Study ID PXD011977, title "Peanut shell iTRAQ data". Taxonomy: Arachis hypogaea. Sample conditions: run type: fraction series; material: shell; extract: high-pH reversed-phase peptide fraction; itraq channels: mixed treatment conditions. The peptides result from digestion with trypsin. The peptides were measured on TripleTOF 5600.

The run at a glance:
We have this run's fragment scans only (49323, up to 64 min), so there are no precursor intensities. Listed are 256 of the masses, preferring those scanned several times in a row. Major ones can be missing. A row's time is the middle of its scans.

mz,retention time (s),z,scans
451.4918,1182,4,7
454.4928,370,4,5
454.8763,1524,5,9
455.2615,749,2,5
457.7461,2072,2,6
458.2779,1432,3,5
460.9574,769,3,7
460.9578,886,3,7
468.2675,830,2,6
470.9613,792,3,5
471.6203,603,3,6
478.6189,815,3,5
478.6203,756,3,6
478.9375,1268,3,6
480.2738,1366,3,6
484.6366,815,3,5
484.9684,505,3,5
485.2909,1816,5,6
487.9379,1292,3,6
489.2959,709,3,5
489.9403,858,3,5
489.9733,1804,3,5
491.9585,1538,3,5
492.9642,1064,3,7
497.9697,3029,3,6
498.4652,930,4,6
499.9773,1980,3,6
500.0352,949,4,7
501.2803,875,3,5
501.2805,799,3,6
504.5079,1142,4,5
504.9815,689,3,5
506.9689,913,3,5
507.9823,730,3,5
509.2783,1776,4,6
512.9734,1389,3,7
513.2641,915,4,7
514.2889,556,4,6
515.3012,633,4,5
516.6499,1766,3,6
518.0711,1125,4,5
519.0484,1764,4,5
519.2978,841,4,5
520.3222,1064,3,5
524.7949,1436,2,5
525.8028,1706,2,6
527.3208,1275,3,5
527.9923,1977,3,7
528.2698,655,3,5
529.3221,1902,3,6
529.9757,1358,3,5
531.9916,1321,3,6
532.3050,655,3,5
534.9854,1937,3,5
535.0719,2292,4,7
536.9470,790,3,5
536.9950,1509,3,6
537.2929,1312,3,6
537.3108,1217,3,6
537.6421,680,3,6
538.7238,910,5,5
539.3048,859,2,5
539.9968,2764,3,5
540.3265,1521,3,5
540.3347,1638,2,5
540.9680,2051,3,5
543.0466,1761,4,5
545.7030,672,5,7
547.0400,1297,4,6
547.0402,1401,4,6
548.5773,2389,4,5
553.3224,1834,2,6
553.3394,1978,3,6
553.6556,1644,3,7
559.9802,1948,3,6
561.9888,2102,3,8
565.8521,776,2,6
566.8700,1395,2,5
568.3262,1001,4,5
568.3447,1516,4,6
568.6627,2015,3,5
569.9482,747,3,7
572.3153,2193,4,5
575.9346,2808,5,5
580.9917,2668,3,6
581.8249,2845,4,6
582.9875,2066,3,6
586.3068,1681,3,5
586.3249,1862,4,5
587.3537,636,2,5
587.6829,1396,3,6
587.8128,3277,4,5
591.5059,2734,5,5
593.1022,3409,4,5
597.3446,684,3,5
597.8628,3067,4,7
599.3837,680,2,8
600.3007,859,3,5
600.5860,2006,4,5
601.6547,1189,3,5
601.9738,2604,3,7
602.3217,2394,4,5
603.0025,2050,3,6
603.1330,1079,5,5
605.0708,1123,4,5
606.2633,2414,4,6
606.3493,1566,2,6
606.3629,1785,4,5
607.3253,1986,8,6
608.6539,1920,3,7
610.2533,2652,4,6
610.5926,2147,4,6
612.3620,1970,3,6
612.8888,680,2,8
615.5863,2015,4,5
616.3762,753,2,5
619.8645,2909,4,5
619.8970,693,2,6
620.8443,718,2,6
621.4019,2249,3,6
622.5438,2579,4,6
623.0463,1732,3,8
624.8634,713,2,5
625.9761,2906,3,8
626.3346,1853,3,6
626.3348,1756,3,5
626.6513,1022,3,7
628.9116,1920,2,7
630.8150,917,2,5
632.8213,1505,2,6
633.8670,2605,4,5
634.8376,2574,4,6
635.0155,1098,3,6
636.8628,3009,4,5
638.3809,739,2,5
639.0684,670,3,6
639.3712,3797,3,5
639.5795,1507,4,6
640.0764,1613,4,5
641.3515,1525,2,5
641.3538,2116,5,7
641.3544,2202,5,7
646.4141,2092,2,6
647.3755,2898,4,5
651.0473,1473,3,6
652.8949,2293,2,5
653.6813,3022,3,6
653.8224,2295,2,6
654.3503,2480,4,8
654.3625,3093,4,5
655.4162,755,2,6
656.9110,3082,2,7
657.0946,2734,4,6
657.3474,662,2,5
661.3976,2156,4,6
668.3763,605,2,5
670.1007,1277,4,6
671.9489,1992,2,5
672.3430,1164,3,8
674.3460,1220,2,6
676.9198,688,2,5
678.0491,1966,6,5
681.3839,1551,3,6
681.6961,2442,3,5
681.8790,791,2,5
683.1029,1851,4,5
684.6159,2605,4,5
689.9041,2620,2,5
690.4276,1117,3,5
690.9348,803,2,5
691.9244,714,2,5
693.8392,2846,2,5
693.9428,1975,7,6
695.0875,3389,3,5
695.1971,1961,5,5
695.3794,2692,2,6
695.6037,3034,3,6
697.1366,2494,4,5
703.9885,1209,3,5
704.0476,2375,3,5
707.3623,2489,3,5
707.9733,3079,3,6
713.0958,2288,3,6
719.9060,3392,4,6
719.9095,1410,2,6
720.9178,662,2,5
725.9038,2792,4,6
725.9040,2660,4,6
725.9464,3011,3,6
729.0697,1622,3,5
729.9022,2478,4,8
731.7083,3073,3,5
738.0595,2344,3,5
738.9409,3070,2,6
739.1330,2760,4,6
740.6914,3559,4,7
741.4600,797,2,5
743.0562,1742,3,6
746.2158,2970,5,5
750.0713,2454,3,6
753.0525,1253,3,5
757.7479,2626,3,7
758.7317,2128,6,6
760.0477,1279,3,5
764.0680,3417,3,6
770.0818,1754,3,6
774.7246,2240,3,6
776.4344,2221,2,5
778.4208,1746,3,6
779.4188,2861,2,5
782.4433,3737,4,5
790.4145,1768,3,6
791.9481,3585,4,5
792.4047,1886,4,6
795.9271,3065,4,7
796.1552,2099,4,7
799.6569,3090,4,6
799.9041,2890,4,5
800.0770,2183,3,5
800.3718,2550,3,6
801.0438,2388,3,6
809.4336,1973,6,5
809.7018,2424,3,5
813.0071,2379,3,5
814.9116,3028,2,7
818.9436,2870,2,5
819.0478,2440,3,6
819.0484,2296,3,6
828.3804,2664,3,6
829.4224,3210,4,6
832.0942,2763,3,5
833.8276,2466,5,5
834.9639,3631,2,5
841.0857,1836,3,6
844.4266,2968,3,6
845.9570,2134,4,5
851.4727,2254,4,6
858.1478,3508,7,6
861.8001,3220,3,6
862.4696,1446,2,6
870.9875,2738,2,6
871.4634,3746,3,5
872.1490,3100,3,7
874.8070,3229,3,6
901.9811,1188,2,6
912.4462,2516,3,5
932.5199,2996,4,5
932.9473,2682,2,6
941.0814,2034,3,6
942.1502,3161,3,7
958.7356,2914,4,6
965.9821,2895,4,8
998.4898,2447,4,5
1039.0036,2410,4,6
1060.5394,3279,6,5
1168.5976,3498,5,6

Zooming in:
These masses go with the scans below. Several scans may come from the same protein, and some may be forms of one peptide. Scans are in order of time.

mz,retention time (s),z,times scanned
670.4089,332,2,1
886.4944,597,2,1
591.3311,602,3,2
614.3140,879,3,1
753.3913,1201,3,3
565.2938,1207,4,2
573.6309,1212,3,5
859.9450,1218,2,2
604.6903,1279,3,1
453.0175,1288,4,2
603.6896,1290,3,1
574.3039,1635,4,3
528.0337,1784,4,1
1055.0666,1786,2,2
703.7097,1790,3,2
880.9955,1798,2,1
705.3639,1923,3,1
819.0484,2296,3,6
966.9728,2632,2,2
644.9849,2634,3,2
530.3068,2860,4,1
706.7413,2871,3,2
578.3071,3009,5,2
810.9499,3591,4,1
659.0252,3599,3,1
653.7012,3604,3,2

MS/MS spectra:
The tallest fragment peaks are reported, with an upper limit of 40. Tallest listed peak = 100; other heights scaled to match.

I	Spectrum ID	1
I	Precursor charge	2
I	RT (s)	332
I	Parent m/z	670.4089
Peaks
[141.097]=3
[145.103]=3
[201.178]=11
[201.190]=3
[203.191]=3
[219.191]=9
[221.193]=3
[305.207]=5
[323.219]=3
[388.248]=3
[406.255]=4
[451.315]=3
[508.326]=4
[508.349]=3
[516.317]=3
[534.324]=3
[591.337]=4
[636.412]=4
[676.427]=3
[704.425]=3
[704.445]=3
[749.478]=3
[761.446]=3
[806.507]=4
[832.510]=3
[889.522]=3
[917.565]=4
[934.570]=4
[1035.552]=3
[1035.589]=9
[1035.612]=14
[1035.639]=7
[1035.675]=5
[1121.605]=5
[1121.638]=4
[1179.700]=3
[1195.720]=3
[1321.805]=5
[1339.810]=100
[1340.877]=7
Rank 1: [iTRAQ8plex]-TQGLGAGK[iTRAQ8plex]
ID confidence: 90%
Source protein: UDP-glucose 6-dehydrogenase (Ahy_A04g017558, A0A445DBF2)
Identified fragments:
406.255: b1
451.315: y1
508.349: y2
516.317: b2-H2O
534.324: b2
591.337: b3
676.427: a4
704.425: b4
749.478: y5
761.446: b5
806.507: y6
889.522: b7
934.570: y7
1339.810: p

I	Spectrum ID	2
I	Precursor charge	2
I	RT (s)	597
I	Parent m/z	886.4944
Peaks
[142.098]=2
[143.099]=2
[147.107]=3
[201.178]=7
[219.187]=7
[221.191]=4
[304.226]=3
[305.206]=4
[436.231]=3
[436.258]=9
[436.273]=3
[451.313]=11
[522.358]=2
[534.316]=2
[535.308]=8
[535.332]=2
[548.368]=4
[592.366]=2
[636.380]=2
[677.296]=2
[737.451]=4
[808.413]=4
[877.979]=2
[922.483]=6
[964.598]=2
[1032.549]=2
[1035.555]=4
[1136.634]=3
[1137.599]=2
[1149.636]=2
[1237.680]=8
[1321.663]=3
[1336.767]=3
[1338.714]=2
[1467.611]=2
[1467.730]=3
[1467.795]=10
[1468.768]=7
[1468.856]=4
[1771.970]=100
Rank 1: [iTRAQ8plex]-MVTGDNINTAK[iTRAQ8plex]
ID confidence: 95%
Source protein: Calcium-transporting ATPase (Ahy_A07g033127, A0A445C8K9)
Identified fragments:
436.258: b1
451.313: y1
522.358: y2
535.332: b2
636.380: b3
737.451: y4
808.413: b5
877.979: p-NH3++
922.483: b6
964.598: y6
1035.555: b7
1136.634: y8
1237.680: y9
1321.663: b10
1336.767: y10

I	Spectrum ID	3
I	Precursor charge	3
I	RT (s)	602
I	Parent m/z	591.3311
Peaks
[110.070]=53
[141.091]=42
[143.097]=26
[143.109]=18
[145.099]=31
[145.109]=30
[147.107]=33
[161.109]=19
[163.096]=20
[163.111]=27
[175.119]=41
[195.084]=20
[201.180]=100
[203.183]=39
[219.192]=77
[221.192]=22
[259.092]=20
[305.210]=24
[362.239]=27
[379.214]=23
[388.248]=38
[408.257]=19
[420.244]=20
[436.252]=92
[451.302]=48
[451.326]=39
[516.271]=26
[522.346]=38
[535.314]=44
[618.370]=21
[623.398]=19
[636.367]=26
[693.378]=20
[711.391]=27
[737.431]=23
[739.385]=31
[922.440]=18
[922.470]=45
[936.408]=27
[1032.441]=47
The same neutral mass as scan 2, at another charge and at about the same time. The peaks in common include that scan's b1, b3, b6 and y2.
Rank 1: [iTRAQ8plex]-MVTGDNINTAK[iTRAQ8plex]
ID confidence: 95%
Source protein: Calcium-transporting ATPase (Ahy_A07g033127, A0A445C8K9)
Identified fragments:
305.210: tag ion
408.257: a1
436.252: b1
451.326: y1
522.346: y2
535.314: b2
618.370: b3-H2O
623.398: y3
636.367: b3
693.378: b4
737.431: y4
922.470: b6

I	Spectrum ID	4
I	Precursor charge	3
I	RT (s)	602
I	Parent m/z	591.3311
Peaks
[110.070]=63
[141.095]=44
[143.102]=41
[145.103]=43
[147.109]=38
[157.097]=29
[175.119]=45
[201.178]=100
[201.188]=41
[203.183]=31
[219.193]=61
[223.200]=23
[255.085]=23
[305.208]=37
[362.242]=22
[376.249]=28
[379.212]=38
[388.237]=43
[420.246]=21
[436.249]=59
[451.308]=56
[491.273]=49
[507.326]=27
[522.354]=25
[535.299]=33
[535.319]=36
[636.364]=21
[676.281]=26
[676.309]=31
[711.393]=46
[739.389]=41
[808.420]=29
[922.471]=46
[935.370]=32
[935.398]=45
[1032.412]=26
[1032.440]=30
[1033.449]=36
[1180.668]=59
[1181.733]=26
Same precursor as scan 3 and at about the same time. Shared peaks include scan 3's b1, b2, b3, b6 and y2.
Rank 1: [iTRAQ8plex]-MVTGDNINTAK[iTRAQ8plex]
ID confidence: 95%
Source protein: Calcium-transporting ATPase (Ahy_A07g033127, A0A445C8K9)
Identified fragments:
436.249: b1
507.326: a2
522.354: y2
535.319: b2
636.364: b3
808.420: b5
922.471: b6

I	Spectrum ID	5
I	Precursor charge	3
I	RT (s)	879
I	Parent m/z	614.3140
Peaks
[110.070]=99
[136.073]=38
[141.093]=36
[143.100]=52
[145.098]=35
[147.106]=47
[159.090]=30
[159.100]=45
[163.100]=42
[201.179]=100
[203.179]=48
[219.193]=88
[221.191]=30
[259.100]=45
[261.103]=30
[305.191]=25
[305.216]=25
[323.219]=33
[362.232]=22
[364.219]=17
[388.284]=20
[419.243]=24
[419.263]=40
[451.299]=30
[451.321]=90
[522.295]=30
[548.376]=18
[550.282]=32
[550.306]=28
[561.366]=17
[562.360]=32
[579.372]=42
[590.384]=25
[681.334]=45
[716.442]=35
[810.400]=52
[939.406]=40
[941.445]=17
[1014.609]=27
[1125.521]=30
Rank 1: [iTRAQ8plex]-GGMMEEWHQK[iTRAQ8plex]
ID confidence: 99%
Source protein: Uncharacterized protein (Ahy_B03g062802, A0A444ZVR5)
Identified fragments:
110.070: imm. H
159.090: imm. W
305.216: tag ion
362.232: b1
419.263: b2
451.321: y1
522.295: a3
550.306: b3
561.366: y2-H2O
562.360: y2-NH3
579.372: y2
681.334: b4
716.442: y3
810.400: b5
939.406: b6
1125.521: b7

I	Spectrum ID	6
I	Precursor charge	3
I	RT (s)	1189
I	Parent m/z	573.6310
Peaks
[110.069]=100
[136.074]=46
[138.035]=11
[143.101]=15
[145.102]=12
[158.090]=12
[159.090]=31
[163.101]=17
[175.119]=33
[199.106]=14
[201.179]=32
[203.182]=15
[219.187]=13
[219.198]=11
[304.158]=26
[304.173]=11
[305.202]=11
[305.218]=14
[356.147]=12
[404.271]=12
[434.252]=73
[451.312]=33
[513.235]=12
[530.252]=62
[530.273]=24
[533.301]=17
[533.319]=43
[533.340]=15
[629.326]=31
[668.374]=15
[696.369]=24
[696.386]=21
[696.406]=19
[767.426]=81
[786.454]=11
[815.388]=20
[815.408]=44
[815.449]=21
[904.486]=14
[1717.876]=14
Rank 1: [iTRAQ8plex]-EVYAHWVPEER
ID confidence: 99%
Source protein: UDP-glucose 6-dehydrogenase (Ahy_A04g017558, A0A445DBF2)
Identified fragments:
110.069: imm. H
136.074: imm. Y
158.090: y1-NH3
159.090: imm. W
175.119: y1
304.158: y2
356.147: int(PEE)
434.252: b1
513.235: y4-NH3
530.252: y4
533.319: b2
629.326: y5
696.386: b3
767.426: b4
815.408: y6
904.486: b5

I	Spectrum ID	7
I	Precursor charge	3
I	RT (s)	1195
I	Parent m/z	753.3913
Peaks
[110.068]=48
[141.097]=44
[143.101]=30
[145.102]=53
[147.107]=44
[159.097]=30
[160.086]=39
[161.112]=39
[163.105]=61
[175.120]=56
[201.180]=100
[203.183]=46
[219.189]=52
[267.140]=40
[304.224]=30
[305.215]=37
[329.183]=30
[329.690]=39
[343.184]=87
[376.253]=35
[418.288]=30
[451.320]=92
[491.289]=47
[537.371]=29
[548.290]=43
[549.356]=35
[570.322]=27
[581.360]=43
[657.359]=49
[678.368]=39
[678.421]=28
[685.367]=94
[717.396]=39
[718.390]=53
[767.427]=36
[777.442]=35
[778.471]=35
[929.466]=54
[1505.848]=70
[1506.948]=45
Rank 1: [iTRAQ8plex]-AN[Deamidated]GHIFNVGNPN[Deamidated]NEVTVR
ID confidence: 55%
Other candidates: something else - 45%
Source protein: UDP-glucuronate decarboxylase (Ahy_A03g016988, A0A445E4X9), if the peptide is right
Identified fragments:
175.120: y1
305.215: tag ion
343.184: b4++
376.253: b1
491.289: b2
548.290: b3
685.367: b4
717.396: y6
929.466: y8

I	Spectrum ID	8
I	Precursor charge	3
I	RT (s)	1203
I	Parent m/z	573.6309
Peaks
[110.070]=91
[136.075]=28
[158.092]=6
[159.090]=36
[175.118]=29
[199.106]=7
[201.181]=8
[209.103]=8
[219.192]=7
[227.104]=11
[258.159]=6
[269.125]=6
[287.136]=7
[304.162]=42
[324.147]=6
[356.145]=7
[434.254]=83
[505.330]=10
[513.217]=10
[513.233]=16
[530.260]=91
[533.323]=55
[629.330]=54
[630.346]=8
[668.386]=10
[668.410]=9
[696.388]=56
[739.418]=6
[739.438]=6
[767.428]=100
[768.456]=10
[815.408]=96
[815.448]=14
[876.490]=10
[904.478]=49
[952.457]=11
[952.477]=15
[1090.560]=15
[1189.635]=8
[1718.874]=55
The same precursor as scan 6 and at about the same time. The peaks in common include that scan's b3, b4, b5, y1, y2, y4, y5 and y6.
Rank 1: [iTRAQ8plex]-EVYAHWVPEER
ID confidence: 99%
Source protein: UDP-glucose 6-dehydrogenase (Ahy_A04g017558, A0A445DBF2)
Identified fragments:
110.070: imm. H
136.075: imm. Y
158.092: y1-NH3
159.090: imm. W
175.118: y1
209.103: int(AH)
227.104: int(PE)
287.136: y2-NH3
304.162: y2
324.147: int(HW)
356.145: int(PEE)
434.254: b1
505.330: a2
513.233: y4-NH3
530.260: y4
533.323: b2
629.330: y5
668.386: a3
696.388: b3
767.428: b4
815.408: y6
876.490: a5
904.478: b5
952.457: y7
1090.560: b6
1189.635: b7
1718.874: p

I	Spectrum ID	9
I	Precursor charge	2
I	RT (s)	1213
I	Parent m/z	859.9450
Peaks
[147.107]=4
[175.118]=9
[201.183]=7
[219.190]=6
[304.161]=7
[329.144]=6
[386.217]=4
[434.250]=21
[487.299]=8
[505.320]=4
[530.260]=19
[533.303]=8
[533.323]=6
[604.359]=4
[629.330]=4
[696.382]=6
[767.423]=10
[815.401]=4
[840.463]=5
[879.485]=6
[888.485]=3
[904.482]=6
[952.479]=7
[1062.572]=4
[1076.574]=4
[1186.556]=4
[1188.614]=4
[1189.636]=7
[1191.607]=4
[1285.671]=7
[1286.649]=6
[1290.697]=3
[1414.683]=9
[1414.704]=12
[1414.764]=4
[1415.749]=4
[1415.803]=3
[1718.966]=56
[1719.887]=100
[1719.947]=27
The same neutral mass as scan 6, in a different charge state and at about the same time. Recurring here: that scan's b3, b4, b5, y1, y2, y4, y5 and y6.
Rank 1: [iTRAQ8plex]-EVYAHWVPEER
ID confidence: 99%
Source protein: UDP-glucose 6-dehydrogenase (Ahy_A04g017558, A0A445DBF2)
Identified fragments:
175.118: y1
304.161: y2
434.250: b1
505.320: a2
530.260: y4
533.323: b2
629.330: y5
696.382: b3
767.423: b4
815.401: y6
904.482: b5
952.479: y7
1186.556: y9
1189.636: b7
1415.749: b9

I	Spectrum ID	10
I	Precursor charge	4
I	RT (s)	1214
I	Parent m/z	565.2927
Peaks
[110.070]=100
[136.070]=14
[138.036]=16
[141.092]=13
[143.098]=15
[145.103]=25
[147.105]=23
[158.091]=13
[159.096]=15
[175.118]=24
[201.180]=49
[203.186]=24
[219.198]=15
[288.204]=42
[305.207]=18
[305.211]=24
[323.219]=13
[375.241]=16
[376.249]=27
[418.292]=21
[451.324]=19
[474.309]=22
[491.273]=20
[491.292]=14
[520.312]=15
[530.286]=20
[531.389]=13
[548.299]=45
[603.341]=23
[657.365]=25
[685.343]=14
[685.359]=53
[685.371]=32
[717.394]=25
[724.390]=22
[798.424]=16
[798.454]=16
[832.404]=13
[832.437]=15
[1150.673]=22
Rank 1: [iTRAQ8plex]-AN[Deamidated]GHIFNVGNPN[Deamidated]NEVTVR
ID confidence: 55%
Other candidates: [iTRAQ8plex]-AN[Deamidated]GHIFNVGN[Deamidated]PNNEVTVR - 15%; [iTRAQ8plex]-AN[Deamidated]GHIFNVGNPNNEVTVR selected as M+1 - 15%; [iTRAQ8plex]-AN[Deamidated]GHIFNVGNPNN[Deamidated]EVTVR - 10%
Source protein: UDP-glucuronate decarboxylase (Ahy_A03g016988, A0A445E4X9)
Identified fragments under the best match:
110.070: imm. H
158.091: y1-NH3
175.118: y1
305.211: tag ion
375.241: y3
376.249: b1
474.309: y4
491.273: b2
520.312: a3
530.286: b7++
548.299: b3
603.341: y5
657.365: a4
685.359: b4
717.394: y6
798.454: b5
832.404: y7

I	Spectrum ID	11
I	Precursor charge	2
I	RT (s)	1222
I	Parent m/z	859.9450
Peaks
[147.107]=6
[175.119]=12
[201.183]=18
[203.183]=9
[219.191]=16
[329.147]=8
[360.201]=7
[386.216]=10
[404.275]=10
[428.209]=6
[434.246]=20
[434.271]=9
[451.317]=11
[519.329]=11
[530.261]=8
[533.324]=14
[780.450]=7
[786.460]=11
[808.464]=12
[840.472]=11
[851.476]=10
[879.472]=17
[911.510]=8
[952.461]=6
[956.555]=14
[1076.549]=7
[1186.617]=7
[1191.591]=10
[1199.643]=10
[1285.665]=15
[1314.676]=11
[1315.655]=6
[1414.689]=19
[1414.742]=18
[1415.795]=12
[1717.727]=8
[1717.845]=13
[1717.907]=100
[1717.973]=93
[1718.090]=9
The same precursor as scan 9 and at about the same time. The peaks in common include scan 9's b2, y1, y4 and y7.
Rank 1: [iTRAQ8plex]-EVYAHWVPEER
ID confidence: 90%
Source protein: UDP-glucose 6-dehydrogenase (Ahy_A04g017558, A0A445DBF2)
Identified fragments:
175.119: y1
530.261: y4
533.324: b2
952.461: y7

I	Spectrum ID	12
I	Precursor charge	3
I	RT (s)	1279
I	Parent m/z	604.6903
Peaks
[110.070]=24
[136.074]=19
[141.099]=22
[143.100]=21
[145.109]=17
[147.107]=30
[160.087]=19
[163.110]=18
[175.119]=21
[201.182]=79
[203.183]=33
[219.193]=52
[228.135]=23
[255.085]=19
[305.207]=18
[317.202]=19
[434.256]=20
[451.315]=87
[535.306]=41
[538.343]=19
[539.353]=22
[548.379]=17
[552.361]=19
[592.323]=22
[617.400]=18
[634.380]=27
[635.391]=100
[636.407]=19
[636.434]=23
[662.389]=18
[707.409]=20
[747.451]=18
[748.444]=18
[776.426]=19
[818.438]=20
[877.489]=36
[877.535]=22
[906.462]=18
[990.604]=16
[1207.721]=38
Rank 1: [iTRAQ8plex]-ETVLELNAPSK[iTRAQ8plex] selected as M+3
ID confidence: 50%
Other candidates: [iTRAQ8plex]-ETVLELN[Deamidated]APSK[iTRAQ8plex] selected as M+2 - 50%
Either deamidation, or the instrument picked a heavier isotope.
Source protein: Uncharacterized protein (Ahy_B03g062802, A0A444ZVR5)
Identified fragments under the best match:
434.256: b1
451.315: y1
535.306: b2
538.343: y2
617.400: y3-H2O
634.380: b3
635.391: y3
747.451: b4

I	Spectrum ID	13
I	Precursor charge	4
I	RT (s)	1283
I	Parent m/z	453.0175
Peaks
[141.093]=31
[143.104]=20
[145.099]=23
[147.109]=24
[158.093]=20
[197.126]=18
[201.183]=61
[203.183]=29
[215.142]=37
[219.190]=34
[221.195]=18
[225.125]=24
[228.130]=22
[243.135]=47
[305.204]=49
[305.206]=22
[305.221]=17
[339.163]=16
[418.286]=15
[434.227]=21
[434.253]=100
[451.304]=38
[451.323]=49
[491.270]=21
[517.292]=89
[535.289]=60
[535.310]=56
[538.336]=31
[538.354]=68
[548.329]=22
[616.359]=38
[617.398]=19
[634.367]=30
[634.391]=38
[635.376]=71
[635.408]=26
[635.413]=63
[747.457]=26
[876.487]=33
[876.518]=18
Rank 1: [iTRAQ8plex]-ETVLELNAPSK[iTRAQ8plex]
ID confidence: 99%
Source protein: Uncharacterized protein (Ahy_B03g062802, A0A444ZVR5)
Identified fragments:
434.253: b1
451.323: y1
517.292: b2-H2O
535.310: b2
538.354: y2
616.359: b3-H2O
617.398: y3-H2O
634.367: b3
635.408: y3
747.457: b4
876.487: b5

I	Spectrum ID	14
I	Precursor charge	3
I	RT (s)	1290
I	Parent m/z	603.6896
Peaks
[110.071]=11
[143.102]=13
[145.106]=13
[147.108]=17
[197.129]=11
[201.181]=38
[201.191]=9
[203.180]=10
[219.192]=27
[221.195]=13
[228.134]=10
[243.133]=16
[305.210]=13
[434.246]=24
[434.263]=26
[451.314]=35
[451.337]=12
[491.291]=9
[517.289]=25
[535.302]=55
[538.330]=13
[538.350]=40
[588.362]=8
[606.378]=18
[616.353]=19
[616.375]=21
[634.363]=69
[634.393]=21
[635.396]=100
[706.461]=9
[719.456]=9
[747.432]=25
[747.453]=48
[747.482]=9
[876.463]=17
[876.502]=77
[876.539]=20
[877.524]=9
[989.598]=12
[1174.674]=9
Same neutral mass as scan 13, at another charge and at about the same time. Recurring here: scan 13's b1, b2, b3, b4, b5, y1, y2 and y3.
Rank 1: [iTRAQ8plex]-ETVLELNAPSK[iTRAQ8plex]
ID confidence: 99%
Source protein: Uncharacterized protein (Ahy_B03g062802, A0A444ZVR5)
Identified fragments:
228.134: int(LN)
243.133: int(LE)
305.210: tag ion
434.263: b1
451.314: y1
517.289: b2-H2O
535.302: b2
538.350: y2
588.362: y8++
606.378: a3
616.353: b3-H2O
634.363: b3
635.396: y3
719.456: a4
747.453: b4
876.502: b5
989.598: b6
1174.674: b8

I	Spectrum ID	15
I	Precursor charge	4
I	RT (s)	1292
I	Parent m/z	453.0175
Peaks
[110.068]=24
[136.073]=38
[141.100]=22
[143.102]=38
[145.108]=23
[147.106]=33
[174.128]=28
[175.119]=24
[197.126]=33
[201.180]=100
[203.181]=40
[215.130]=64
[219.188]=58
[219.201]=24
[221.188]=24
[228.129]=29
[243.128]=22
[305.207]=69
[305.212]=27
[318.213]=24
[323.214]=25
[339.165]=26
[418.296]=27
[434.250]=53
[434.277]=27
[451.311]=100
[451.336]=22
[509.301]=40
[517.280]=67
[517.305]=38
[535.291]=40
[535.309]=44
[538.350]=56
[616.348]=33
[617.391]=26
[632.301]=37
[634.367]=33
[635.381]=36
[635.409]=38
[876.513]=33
The same precursor as scan 13 and at about the same time. Recurring here: scan 13's b1, b2, b3, y2 and y3.
Rank 1: [iTRAQ8plex]-ETVLELNAPSK[iTRAQ8plex]
ID confidence: 99%
Source protein: Uncharacterized protein (Ahy_B03g062802, A0A444ZVR5)
Identified fragments:
305.212: tag ion
434.250: b1
451.311: y1
535.309: b2
538.350: y2
617.391: y3-H2O
634.367: b3
635.409: y3
876.513: b5

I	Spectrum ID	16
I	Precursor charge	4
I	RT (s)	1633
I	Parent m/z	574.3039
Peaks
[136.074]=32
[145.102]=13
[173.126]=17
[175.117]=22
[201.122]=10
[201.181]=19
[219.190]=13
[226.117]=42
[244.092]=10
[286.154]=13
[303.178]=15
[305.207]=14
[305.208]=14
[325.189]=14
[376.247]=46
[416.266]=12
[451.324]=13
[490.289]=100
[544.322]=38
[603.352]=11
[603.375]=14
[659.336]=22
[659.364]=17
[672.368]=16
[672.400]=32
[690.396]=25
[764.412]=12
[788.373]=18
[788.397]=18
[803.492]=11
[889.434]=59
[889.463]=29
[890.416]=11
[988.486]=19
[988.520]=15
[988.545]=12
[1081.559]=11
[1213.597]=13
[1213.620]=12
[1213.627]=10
Rank 1: [iTRAQ8plex]-ANLSIYDPQVTEDQIQR
ID confidence: 99%
Source protein: UDP-glucose 6-dehydrogenase (Ahy_A04g017558, A0A445DBF2)
Identified fragments:
136.074: imm. Y
175.117: y1
201.122: int(LS)
226.117: int(PQ)
244.092: int(DQ)
286.154: y2-NH3
303.178: y2
325.189: int(PQV)
376.247: b1
416.266: y3
490.289: b2
544.322: y4
603.375: b3
659.336: y5
672.400: b4-H2O
690.396: b4
788.397: y6
803.492: b5
889.434: y7
988.520: y8
1213.620: y10

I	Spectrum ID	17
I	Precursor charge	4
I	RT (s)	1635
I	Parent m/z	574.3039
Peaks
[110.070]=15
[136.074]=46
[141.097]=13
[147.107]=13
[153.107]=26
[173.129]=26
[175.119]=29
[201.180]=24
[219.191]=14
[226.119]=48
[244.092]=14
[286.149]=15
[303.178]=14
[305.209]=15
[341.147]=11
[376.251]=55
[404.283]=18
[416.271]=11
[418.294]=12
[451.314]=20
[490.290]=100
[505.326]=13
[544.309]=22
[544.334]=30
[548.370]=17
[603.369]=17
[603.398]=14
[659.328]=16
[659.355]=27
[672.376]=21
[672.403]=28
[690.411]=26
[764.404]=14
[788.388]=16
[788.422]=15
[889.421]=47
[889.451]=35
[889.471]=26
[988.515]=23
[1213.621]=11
Same precursor as scan 16 and at about the same time. Shared peaks include that scan's b3, b4, y1, y2, y6, y7, y8 and y10.
Rank 1: [iTRAQ8plex]-ANLSIYDPQVTEDQIQR
ID confidence: 99%
Source protein: UDP-glucose 6-dehydrogenase (Ahy_A04g017558, A0A445DBF2)
Identified fragments:
136.074: imm. Y
175.119: y1
226.119: int(PQ)
244.092: int(DQ)
286.149: y2-NH3
303.178: y2
341.147: int(DPQ)
376.251: b1
490.290: b2
603.369: b3
659.355: y5
672.403: b4-H2O
690.411: b4
788.388: y6
889.451: y7
988.515: y8
1213.621: y10

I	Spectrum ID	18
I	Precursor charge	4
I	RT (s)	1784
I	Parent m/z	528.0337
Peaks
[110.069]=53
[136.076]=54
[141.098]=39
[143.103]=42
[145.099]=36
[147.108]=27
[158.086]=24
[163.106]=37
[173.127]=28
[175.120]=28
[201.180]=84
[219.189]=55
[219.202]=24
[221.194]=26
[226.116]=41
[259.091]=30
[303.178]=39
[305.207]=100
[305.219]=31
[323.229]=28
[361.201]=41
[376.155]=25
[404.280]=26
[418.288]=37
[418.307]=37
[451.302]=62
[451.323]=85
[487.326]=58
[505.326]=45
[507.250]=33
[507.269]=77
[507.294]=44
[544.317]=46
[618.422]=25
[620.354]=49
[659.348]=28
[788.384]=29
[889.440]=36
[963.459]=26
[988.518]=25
Relative to scan 16, this peptide measures about 185.08 Da lighter. Recurring here: scan 16's y1, y2, y4, y5, y6, y7 and y8. Moved by the same mass: that scan's b4 to 505.326 (b2 here), b5 to 618.422 (b3 here).
Rank 1: [iTRAQ8plex]-LSIYDPQVTEDQIQR
ID confidence: 99%
Source protein: UDP-glucose 6-dehydrogenase (Ahy_A04g017558, A0A445DBF2)
Identified fragments:
136.076: imm. Y
175.120: y1
303.178: y2
487.326: b2-H2O
505.326: b2
544.317: y4
618.422: b3
659.348: y5
788.384: y6
889.440: y7
988.518: y8

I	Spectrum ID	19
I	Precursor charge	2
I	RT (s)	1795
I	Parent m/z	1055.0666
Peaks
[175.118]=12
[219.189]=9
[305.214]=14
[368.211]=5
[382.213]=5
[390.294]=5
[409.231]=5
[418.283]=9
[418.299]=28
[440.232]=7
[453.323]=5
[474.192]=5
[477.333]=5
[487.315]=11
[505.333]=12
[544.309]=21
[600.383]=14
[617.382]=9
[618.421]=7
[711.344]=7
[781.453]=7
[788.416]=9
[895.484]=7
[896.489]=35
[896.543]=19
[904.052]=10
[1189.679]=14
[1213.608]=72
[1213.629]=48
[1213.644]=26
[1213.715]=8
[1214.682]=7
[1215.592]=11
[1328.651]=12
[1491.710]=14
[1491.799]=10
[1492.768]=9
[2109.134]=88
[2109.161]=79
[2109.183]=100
The same neutral mass as scan 18, in a different charge state and at about the same time. The peaks in common include scan 18's b2, b3 and y1.
Rank 1: [iTRAQ8plex]-LSIYDPQVTEDQIQR
ID confidence: 90%
Source protein: UDP-glucose 6-dehydrogenase (Ahy_A04g017558, A0A445DBF2)
Identified fragments:
175.118: y1
305.214: tag ion
418.299: b1
477.333: a2
487.315: b2-H2O
505.333: b2
618.421: b3
896.489: b5
1213.608: y10
1328.651: y11
1491.710: y12

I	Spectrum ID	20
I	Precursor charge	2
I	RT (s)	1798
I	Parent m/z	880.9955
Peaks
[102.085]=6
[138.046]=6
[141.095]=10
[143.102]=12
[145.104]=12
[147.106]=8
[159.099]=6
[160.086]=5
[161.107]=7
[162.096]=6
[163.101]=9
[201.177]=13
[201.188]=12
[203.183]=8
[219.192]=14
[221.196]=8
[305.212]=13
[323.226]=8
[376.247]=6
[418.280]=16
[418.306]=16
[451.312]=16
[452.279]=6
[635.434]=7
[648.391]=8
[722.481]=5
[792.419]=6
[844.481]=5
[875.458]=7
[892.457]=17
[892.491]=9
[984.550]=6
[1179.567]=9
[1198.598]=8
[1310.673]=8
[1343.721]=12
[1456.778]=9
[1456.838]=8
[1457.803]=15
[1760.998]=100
Rank 1: [iTRAQ8plex]-LTEEDFSALK[iTRAQ8plex]
ID confidence: 99%
Source protein: Uncharacterized protein (Ahy_B03g062802, A0A444ZVR5)
Identified fragments:
305.212: tag ion
451.312: y1
635.434: y3
648.391: b3
722.481: y4
892.457: b5
984.550: y6
1179.567: b8-H2O
1310.673: b9
1343.721: y9

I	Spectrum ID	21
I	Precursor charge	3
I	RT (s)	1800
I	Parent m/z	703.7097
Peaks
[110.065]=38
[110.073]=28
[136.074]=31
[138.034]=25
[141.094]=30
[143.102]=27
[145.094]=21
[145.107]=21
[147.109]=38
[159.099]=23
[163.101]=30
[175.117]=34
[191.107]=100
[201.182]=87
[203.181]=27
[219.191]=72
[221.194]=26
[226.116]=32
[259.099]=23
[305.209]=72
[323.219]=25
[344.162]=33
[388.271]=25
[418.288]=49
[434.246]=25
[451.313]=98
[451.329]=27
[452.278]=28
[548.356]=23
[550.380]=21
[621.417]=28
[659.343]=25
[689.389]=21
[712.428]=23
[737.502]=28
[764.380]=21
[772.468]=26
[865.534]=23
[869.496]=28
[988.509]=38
Same neutral mass as scan 18, in a different charge state and at about the same time. The peaks in common include that scan's y1, y5 and y8.
Rank 1: [iTRAQ8plex]-LSIYDPQVTEDQIQR
ID confidence: 60%
Other candidates: something else - 40%
Source protein: UDP-glucose 6-dehydrogenase (Ahy_A04g017558, A0A445DBF2), if the peptide is right
Identified fragments:
136.074: imm. Y
175.117: y1
659.343: y5
988.509: y8

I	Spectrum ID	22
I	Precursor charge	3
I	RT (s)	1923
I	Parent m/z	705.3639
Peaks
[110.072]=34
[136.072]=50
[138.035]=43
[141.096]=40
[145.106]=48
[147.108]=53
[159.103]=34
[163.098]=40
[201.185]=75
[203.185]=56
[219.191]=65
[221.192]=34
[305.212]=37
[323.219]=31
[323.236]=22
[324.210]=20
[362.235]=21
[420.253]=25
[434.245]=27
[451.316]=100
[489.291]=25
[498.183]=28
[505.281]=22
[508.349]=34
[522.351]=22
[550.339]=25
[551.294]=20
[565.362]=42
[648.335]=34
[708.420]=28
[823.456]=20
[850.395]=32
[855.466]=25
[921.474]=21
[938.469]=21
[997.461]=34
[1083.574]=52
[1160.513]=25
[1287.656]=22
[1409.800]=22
Rank 1: [iTRAQ8plex]-NNDSN[Deamidated]FYIEFGGK[iTRAQ8plex]
ID confidence: 90%
Source protein: Uncharacterized protein (Ahy_B03g062802, A0A444ZVR5)
Identified fragments:
451.316: y1
508.349: y2
565.362: y3
648.335: b3
823.456: y5-H2O
850.395: b5
997.461: b6
1160.513: b7

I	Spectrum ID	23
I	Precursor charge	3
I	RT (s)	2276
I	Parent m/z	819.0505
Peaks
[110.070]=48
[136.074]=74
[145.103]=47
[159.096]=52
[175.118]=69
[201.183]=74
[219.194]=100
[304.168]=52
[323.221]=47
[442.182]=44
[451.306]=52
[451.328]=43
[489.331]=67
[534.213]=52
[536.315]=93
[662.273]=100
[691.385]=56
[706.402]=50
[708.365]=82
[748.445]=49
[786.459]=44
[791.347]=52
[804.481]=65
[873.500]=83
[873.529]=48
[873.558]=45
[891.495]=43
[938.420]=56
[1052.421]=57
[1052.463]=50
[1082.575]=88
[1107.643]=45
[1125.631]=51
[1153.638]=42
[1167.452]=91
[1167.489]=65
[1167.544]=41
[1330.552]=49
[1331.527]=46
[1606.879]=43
Rank 1: no peptide assigned

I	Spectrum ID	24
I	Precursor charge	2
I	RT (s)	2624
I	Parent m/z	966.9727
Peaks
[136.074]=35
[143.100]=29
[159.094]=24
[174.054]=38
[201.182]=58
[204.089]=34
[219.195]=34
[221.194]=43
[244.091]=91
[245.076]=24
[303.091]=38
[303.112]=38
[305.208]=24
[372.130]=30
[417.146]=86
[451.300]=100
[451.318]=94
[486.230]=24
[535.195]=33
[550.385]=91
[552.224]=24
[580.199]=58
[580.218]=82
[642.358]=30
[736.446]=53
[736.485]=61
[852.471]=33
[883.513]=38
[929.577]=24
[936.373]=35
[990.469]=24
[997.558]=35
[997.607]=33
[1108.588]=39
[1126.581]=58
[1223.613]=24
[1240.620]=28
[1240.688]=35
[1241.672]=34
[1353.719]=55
Rank 1: [Acetyl]-MENYLNENFGEVK[iTRAQ8plex]
ID confidence: 99%
Source protein: Calcium-transporting ATPase (Ahy_A07g033127, A0A445C8K9)
Identified fragments:
136.074: imm. Y
417.146: b3
451.318: y1
550.385: y2
580.199: b4
736.446: y4
883.513: y5
936.373: b7
997.558: y6
1108.588: y7-H2O
1223.613: y8-NH3
1353.719: y9

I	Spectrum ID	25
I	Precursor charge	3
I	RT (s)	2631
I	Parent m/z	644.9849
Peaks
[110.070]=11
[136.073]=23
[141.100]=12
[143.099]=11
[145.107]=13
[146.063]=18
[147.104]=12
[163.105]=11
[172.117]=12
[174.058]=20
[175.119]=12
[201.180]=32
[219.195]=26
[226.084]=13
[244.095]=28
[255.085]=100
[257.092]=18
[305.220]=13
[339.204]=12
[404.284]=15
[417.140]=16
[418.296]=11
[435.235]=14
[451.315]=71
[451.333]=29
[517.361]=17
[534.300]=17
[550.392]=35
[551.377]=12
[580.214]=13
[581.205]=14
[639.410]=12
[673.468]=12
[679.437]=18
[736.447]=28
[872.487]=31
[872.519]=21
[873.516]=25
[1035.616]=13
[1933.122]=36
The same neutral mass as scan 24, at another charge and at about the same time. Shared peaks include that scan's b3, y1, y2 and y4.
Rank 1: [Acetyl]-MENYLNENFGEVK[iTRAQ8plex]
ID confidence: 99%
Source protein: Calcium-transporting ATPase (Ahy_A07g033127, A0A445C8K9)
Identified fragments:
136.073: imm. Y
146.063: a1
174.058: b1
417.140: b3
451.315: y1
550.392: y2
580.214: b4
679.437: y3
736.447: y4

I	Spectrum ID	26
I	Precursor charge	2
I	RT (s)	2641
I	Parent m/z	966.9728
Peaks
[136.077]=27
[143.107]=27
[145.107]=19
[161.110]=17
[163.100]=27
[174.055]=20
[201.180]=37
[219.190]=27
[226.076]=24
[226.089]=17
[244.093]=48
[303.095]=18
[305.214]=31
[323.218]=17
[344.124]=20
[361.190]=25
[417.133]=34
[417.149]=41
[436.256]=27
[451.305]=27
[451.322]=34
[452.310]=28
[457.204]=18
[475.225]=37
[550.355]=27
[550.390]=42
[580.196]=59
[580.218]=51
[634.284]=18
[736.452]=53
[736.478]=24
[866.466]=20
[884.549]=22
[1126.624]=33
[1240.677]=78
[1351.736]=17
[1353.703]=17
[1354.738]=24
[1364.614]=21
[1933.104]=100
Same precursor as scan 24 and at about the same time. The peaks in common include scan 24's b3, y1, y2 and y4.
Rank 1: [Acetyl]-MENYLNENFGEVK[iTRAQ8plex]
ID confidence: 99%
Source protein: Calcium-transporting ATPase (Ahy_A07g033127, A0A445C8K9)
Identified fragments:
136.077: imm. Y
174.055: b1
303.095: b2
305.214: tag ion
417.149: b3
451.322: y1
550.390: y2
580.218: b4
736.452: y4
1126.624: y7
1240.677: y8

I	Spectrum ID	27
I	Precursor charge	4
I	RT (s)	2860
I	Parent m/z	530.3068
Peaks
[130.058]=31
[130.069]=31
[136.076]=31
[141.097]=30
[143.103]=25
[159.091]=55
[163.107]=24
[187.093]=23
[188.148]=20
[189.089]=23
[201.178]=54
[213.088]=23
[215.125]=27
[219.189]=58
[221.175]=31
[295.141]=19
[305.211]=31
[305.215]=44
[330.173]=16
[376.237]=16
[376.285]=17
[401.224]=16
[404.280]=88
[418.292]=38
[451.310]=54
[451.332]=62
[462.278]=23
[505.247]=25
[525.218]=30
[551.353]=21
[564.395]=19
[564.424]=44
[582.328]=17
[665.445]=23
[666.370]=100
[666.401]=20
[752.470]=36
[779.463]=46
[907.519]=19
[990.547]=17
Rank 1: [iTRAQ8plex]-VFDLQTATWSTLK[iTRAQ8plex]
ID confidence: 99%
Source protein: ACB domain-containing protein (Ahy_A09g044692, A0A445BKI9)
Identified fragments:
159.091: imm. W
305.211: tag ion
376.285: a1
404.280: b1
451.310: y1
551.353: b2
564.395: y2
665.445: y3
666.370: b3
752.470: y4
779.463: b4
907.519: b5
990.547: b6-H2O

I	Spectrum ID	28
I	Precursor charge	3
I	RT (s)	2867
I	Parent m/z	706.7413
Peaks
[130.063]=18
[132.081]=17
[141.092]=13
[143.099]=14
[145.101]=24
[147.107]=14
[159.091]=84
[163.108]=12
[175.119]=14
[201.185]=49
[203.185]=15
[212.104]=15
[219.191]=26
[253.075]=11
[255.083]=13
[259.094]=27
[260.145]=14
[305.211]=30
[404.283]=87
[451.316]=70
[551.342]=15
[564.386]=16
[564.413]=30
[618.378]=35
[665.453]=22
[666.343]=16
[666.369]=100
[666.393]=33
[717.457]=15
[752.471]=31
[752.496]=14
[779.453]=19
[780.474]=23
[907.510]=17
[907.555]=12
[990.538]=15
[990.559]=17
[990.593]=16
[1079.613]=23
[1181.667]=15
The same neutral mass as scan 27, at another charge and at about the same time. Shared peaks include scan 27's b1, b2, b3, b4, b5, y1, y3 and y4.
Rank 1: [iTRAQ8plex]-VFDLQTATWSTLK[iTRAQ8plex]
ID confidence: 99%
Source protein: ACB domain-containing protein (Ahy_A09g044692, A0A445BKI9)
Identified fragments:
159.091: imm. W
305.211: tag ion
404.283: b1
451.316: y1
551.342: b2
564.413: y2
665.453: y3
666.369: b3
752.471: y4
779.453: b4
907.510: b5
990.559: b6-H2O
1079.613: b7

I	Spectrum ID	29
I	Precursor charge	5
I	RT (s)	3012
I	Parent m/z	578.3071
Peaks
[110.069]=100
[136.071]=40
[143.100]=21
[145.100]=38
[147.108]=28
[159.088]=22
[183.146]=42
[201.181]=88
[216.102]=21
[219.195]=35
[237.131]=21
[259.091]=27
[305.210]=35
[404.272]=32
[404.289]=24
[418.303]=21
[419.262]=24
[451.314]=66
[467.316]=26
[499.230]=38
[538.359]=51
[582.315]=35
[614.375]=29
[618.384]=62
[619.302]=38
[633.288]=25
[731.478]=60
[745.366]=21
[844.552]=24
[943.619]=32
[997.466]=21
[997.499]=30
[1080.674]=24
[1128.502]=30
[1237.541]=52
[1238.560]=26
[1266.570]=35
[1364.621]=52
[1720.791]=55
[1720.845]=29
Rank 1: [iTRAQ8plex]-NYYHDMHVIQDMLVPLYK[iTRAQ8plex]
ID confidence: 99%
Source protein: Delta(24)-sterol reductase (Ahy_B03g067855, A0A445A7Z2)
Identified fragments:
110.069: imm. H
305.210: tag ion
419.262: b1
451.314: y1
499.230: b5++
582.315: b2
614.375: y2
633.288: b7++
745.366: b3
997.466: b5
1128.502: b6
1364.621: b8
1720.791: b11

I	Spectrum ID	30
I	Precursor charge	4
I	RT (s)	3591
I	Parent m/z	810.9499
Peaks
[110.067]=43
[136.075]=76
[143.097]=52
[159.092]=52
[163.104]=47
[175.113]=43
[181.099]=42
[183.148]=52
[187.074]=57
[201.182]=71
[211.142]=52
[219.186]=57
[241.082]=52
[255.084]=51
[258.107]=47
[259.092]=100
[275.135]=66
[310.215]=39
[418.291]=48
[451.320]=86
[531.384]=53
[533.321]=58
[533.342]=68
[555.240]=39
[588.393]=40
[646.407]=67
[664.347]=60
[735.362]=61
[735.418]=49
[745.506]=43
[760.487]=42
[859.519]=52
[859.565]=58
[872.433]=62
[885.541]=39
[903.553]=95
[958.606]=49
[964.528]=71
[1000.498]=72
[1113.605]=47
Rank 1: [iTRAQ8plex]-VEILGSPTETALLEFGLSLGGDFHK[iTRAQ8plex] selected as M+2
ID confidence: 60%
Other candidates: something else - 40%
Source protein: Calcium-transporting ATPase (Ahy_A07g033127, A0A445C8K9), if the peptide is right
Identified fragments:
451.320: y1
533.321: b2
646.407: b3
885.541: b6-H2O
903.553: b6
964.528: y6

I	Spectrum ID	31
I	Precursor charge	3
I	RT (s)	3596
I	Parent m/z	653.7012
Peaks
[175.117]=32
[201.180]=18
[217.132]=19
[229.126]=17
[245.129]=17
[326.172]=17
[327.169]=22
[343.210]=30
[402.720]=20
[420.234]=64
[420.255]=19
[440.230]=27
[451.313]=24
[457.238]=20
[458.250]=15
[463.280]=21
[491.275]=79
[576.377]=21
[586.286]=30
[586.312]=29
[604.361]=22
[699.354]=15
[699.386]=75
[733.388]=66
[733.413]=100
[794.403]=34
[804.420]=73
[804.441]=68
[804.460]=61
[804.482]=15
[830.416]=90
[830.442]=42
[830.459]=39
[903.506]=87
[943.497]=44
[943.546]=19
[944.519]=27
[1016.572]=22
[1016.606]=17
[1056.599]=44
Rank 1: [iTRAQ8plex]-DAIEAVLLMIENPAR
ID confidence: 99%
Source protein: a variant or close relative of UDP-glucuronate decarboxylase (Ahy_A03g016988, A0A445E4X9)
Identified fragments:
175.117: y1
229.126: y4++
343.210: y3
420.234: b1
440.230: y4-NH3
463.280: a2
491.275: b2
576.377: a3
586.286: y5
604.361: b3
699.386: y6
733.413: b4
804.441: b5
830.416: y7
903.506: b6
943.497: y8
1016.606: b7
1056.599: y9

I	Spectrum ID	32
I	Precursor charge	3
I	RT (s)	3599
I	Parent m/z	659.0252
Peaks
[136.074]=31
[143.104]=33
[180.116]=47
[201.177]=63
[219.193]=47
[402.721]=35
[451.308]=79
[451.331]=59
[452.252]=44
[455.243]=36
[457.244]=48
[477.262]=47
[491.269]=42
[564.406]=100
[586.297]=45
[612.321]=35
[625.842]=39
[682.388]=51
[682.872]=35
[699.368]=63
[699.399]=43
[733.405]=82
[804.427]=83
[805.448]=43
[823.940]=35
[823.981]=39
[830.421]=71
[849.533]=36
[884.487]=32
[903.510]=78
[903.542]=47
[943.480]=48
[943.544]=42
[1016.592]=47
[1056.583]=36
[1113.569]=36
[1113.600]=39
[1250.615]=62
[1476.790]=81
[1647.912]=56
Against scan 31, this peptide measures about 15.97 Da heavier. Shared peaks include that scan's b2, b4, b5, b6, b7 and y5.
Rank 1: [iTRAQ8plex]-DAIEAVLLM[Oxidation]IENPAR
ID confidence: 90%
Source protein: a variant or close relative of UDP-glucuronate decarboxylase (Ahy_A03g016988, A0A445E4X9)
Identified fragments:
457.244: y4
491.269: b2
586.297: y5
699.368: y6
733.405: b4
804.427: b5
903.510: b6
1016.592: b7

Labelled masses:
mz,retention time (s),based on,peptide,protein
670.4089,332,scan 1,[iTRAQ8plex]-TQGLGAGK[iTRAQ8plex],UDP-glucose 6-dehydrogenase (A0A445DBF2)
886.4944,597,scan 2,[iTRAQ8plex]-MVTGDNINTAK[iTRAQ8plex],Calcium-transporting ATPase (A0A445C8K9)
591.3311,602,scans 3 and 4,[iTRAQ8plex]-MVTGDNINTAK[iTRAQ8plex],Calcium-transporting ATPase (A0A445C8K9)
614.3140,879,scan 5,[iTRAQ8plex]-GGMMEEWHQK[iTRAQ8plex],Uncharacterized protein (A0A444ZVR5)
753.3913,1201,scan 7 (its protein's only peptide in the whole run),[iTRAQ8plex]-AN[Deamidated]GHIFNVGNPN[Deamidated]NEVTVR (uncertain),"UDP-glucuronate decarboxylase (A0A445E4X9), if the peptide is right (rests on one peptide)"
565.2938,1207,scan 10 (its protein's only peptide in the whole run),[iTRAQ8plex]-AN[Deamidated]GHIFNVGNPN[Deamidated]NEVTVR (modification uncertain),UDP-glucuronate decarboxylase (A0A445E4X9) (rests on one peptide)
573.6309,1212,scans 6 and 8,[iTRAQ8plex]-EVYAHWVPEER,UDP-glucose 6-dehydrogenase (A0A445DBF2)
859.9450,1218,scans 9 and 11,[iTRAQ8plex]-EVYAHWVPEER,UDP-glucose 6-dehydrogenase (A0A445DBF2)
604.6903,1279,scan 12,[iTRAQ8plex]-ETVLELNAPSK[iTRAQ8plex] selected as M+3 (uncertain),Uncharacterized protein (A0A444ZVR5)
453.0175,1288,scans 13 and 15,[iTRAQ8plex]-ETVLELNAPSK[iTRAQ8plex],Uncharacterized protein (A0A444ZVR5)
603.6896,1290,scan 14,[iTRAQ8plex]-ETVLELNAPSK[iTRAQ8plex],Uncharacterized protein (A0A444ZVR5)
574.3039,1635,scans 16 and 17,[iTRAQ8plex]-ANLSIYDPQVTEDQIQR,UDP-glucose 6-dehydrogenase (A0A445DBF2)
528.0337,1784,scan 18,[iTRAQ8plex]-LSIYDPQVTEDQIQR,UDP-glucose 6-dehydrogenase (A0A445DBF2)
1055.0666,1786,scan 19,[iTRAQ8plex]-LSIYDPQVTEDQIQR,UDP-glucose 6-dehydrogenase (A0A445DBF2)
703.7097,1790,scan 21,[iTRAQ8plex]-LSIYDPQVTEDQIQR (uncertain),"UDP-glucose 6-dehydrogenase (A0A445DBF2), if the peptide is right"
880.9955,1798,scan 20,[iTRAQ8plex]-LTEEDFSALK[iTRAQ8plex],Uncharacterized protein (A0A444ZVR5)
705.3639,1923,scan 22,[iTRAQ8plex]-NNDSN[Deamidated]FYIEFGGK[iTRAQ8plex],Uncharacterized protein (A0A444ZVR5)
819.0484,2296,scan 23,unlabelled,-
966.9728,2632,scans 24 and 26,[Acetyl]-MENYLNENFGEVK[iTRAQ8plex],Calcium-transporting ATPase (A0A445C8K9)
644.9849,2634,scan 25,[Acetyl]-MENYLNENFGEVK[iTRAQ8plex],Calcium-transporting ATPase (A0A445C8K9)
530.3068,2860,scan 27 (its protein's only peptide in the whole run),[iTRAQ8plex]-VFDLQTATWSTLK[iTRAQ8plex],ACB domain-containing protein (A0A445BKI9) (rests on one peptide)
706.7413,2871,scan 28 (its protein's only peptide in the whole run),[iTRAQ8plex]-VFDLQTATWSTLK[iTRAQ8plex],ACB domain-containing protein (A0A445BKI9) (rests on one peptide)
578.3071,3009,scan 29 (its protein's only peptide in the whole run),[iTRAQ8plex]-NYYHDMHVIQDMLVPLYK[iTRAQ8plex],Delta(24)-sterol reductase (A0A445A7Z2) (rests on one peptide)
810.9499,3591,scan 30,[iTRAQ8plex]-VEILGSPTETALLEFGLSLGGDFHK[iTRAQ8plex] selected as M+2 (uncertain),"Calcium-transporting ATPase (A0A445C8K9), if the peptide is right"
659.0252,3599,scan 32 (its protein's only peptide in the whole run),[iTRAQ8plex]-DAIEAVLLM[Oxidation]IENPAR,a variant or close relative of UDP-glucuronate decarboxylase (A0A445E4X9) (rests on one peptide)
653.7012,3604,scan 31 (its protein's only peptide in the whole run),[iTRAQ8plex]-DAIEAVLLMIENPAR,a variant or close relative of UDP-glucuronate decarboxylase (A0A445E4X9) (rests on one peptide)

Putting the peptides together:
- Scans 1, 6, 8, 9, 11, 16, 17, 18 and 19: 4 peptides of UDP-glucose 6-dehydrogenase (Ahy_A04g017558, A0A445DBF2). These scans cover residues 102-109, 203-213 and 368-384 of its 491 residues. Scan 21 may belong here too.
- Scans 2, 3, 4, 24, 25 and 26: 2 peptides of Calcium-transporting ATPase (Ahy_A07g033127, A0A445C8K9). These scans cover residues 1-13 and 681-691 of its 1019 residues. Scan 30 may belong here too.
- Scans 5, 12, 13, 14, 15, 20 and 22: 4 peptides of Uncharacterized protein (Ahy_B03g062802, A0A444ZVR5). These scans cover residues 546-558, 699-708, 1227-1236 and 1240-1250 of its 1479 residues.
- Scans 10, 31 and 32: 2 peptides of UDP-glucuronate decarboxylase (Ahy_A03g016988, A0A445E4X9) or of its close relatives. Scan 7 may belong here too.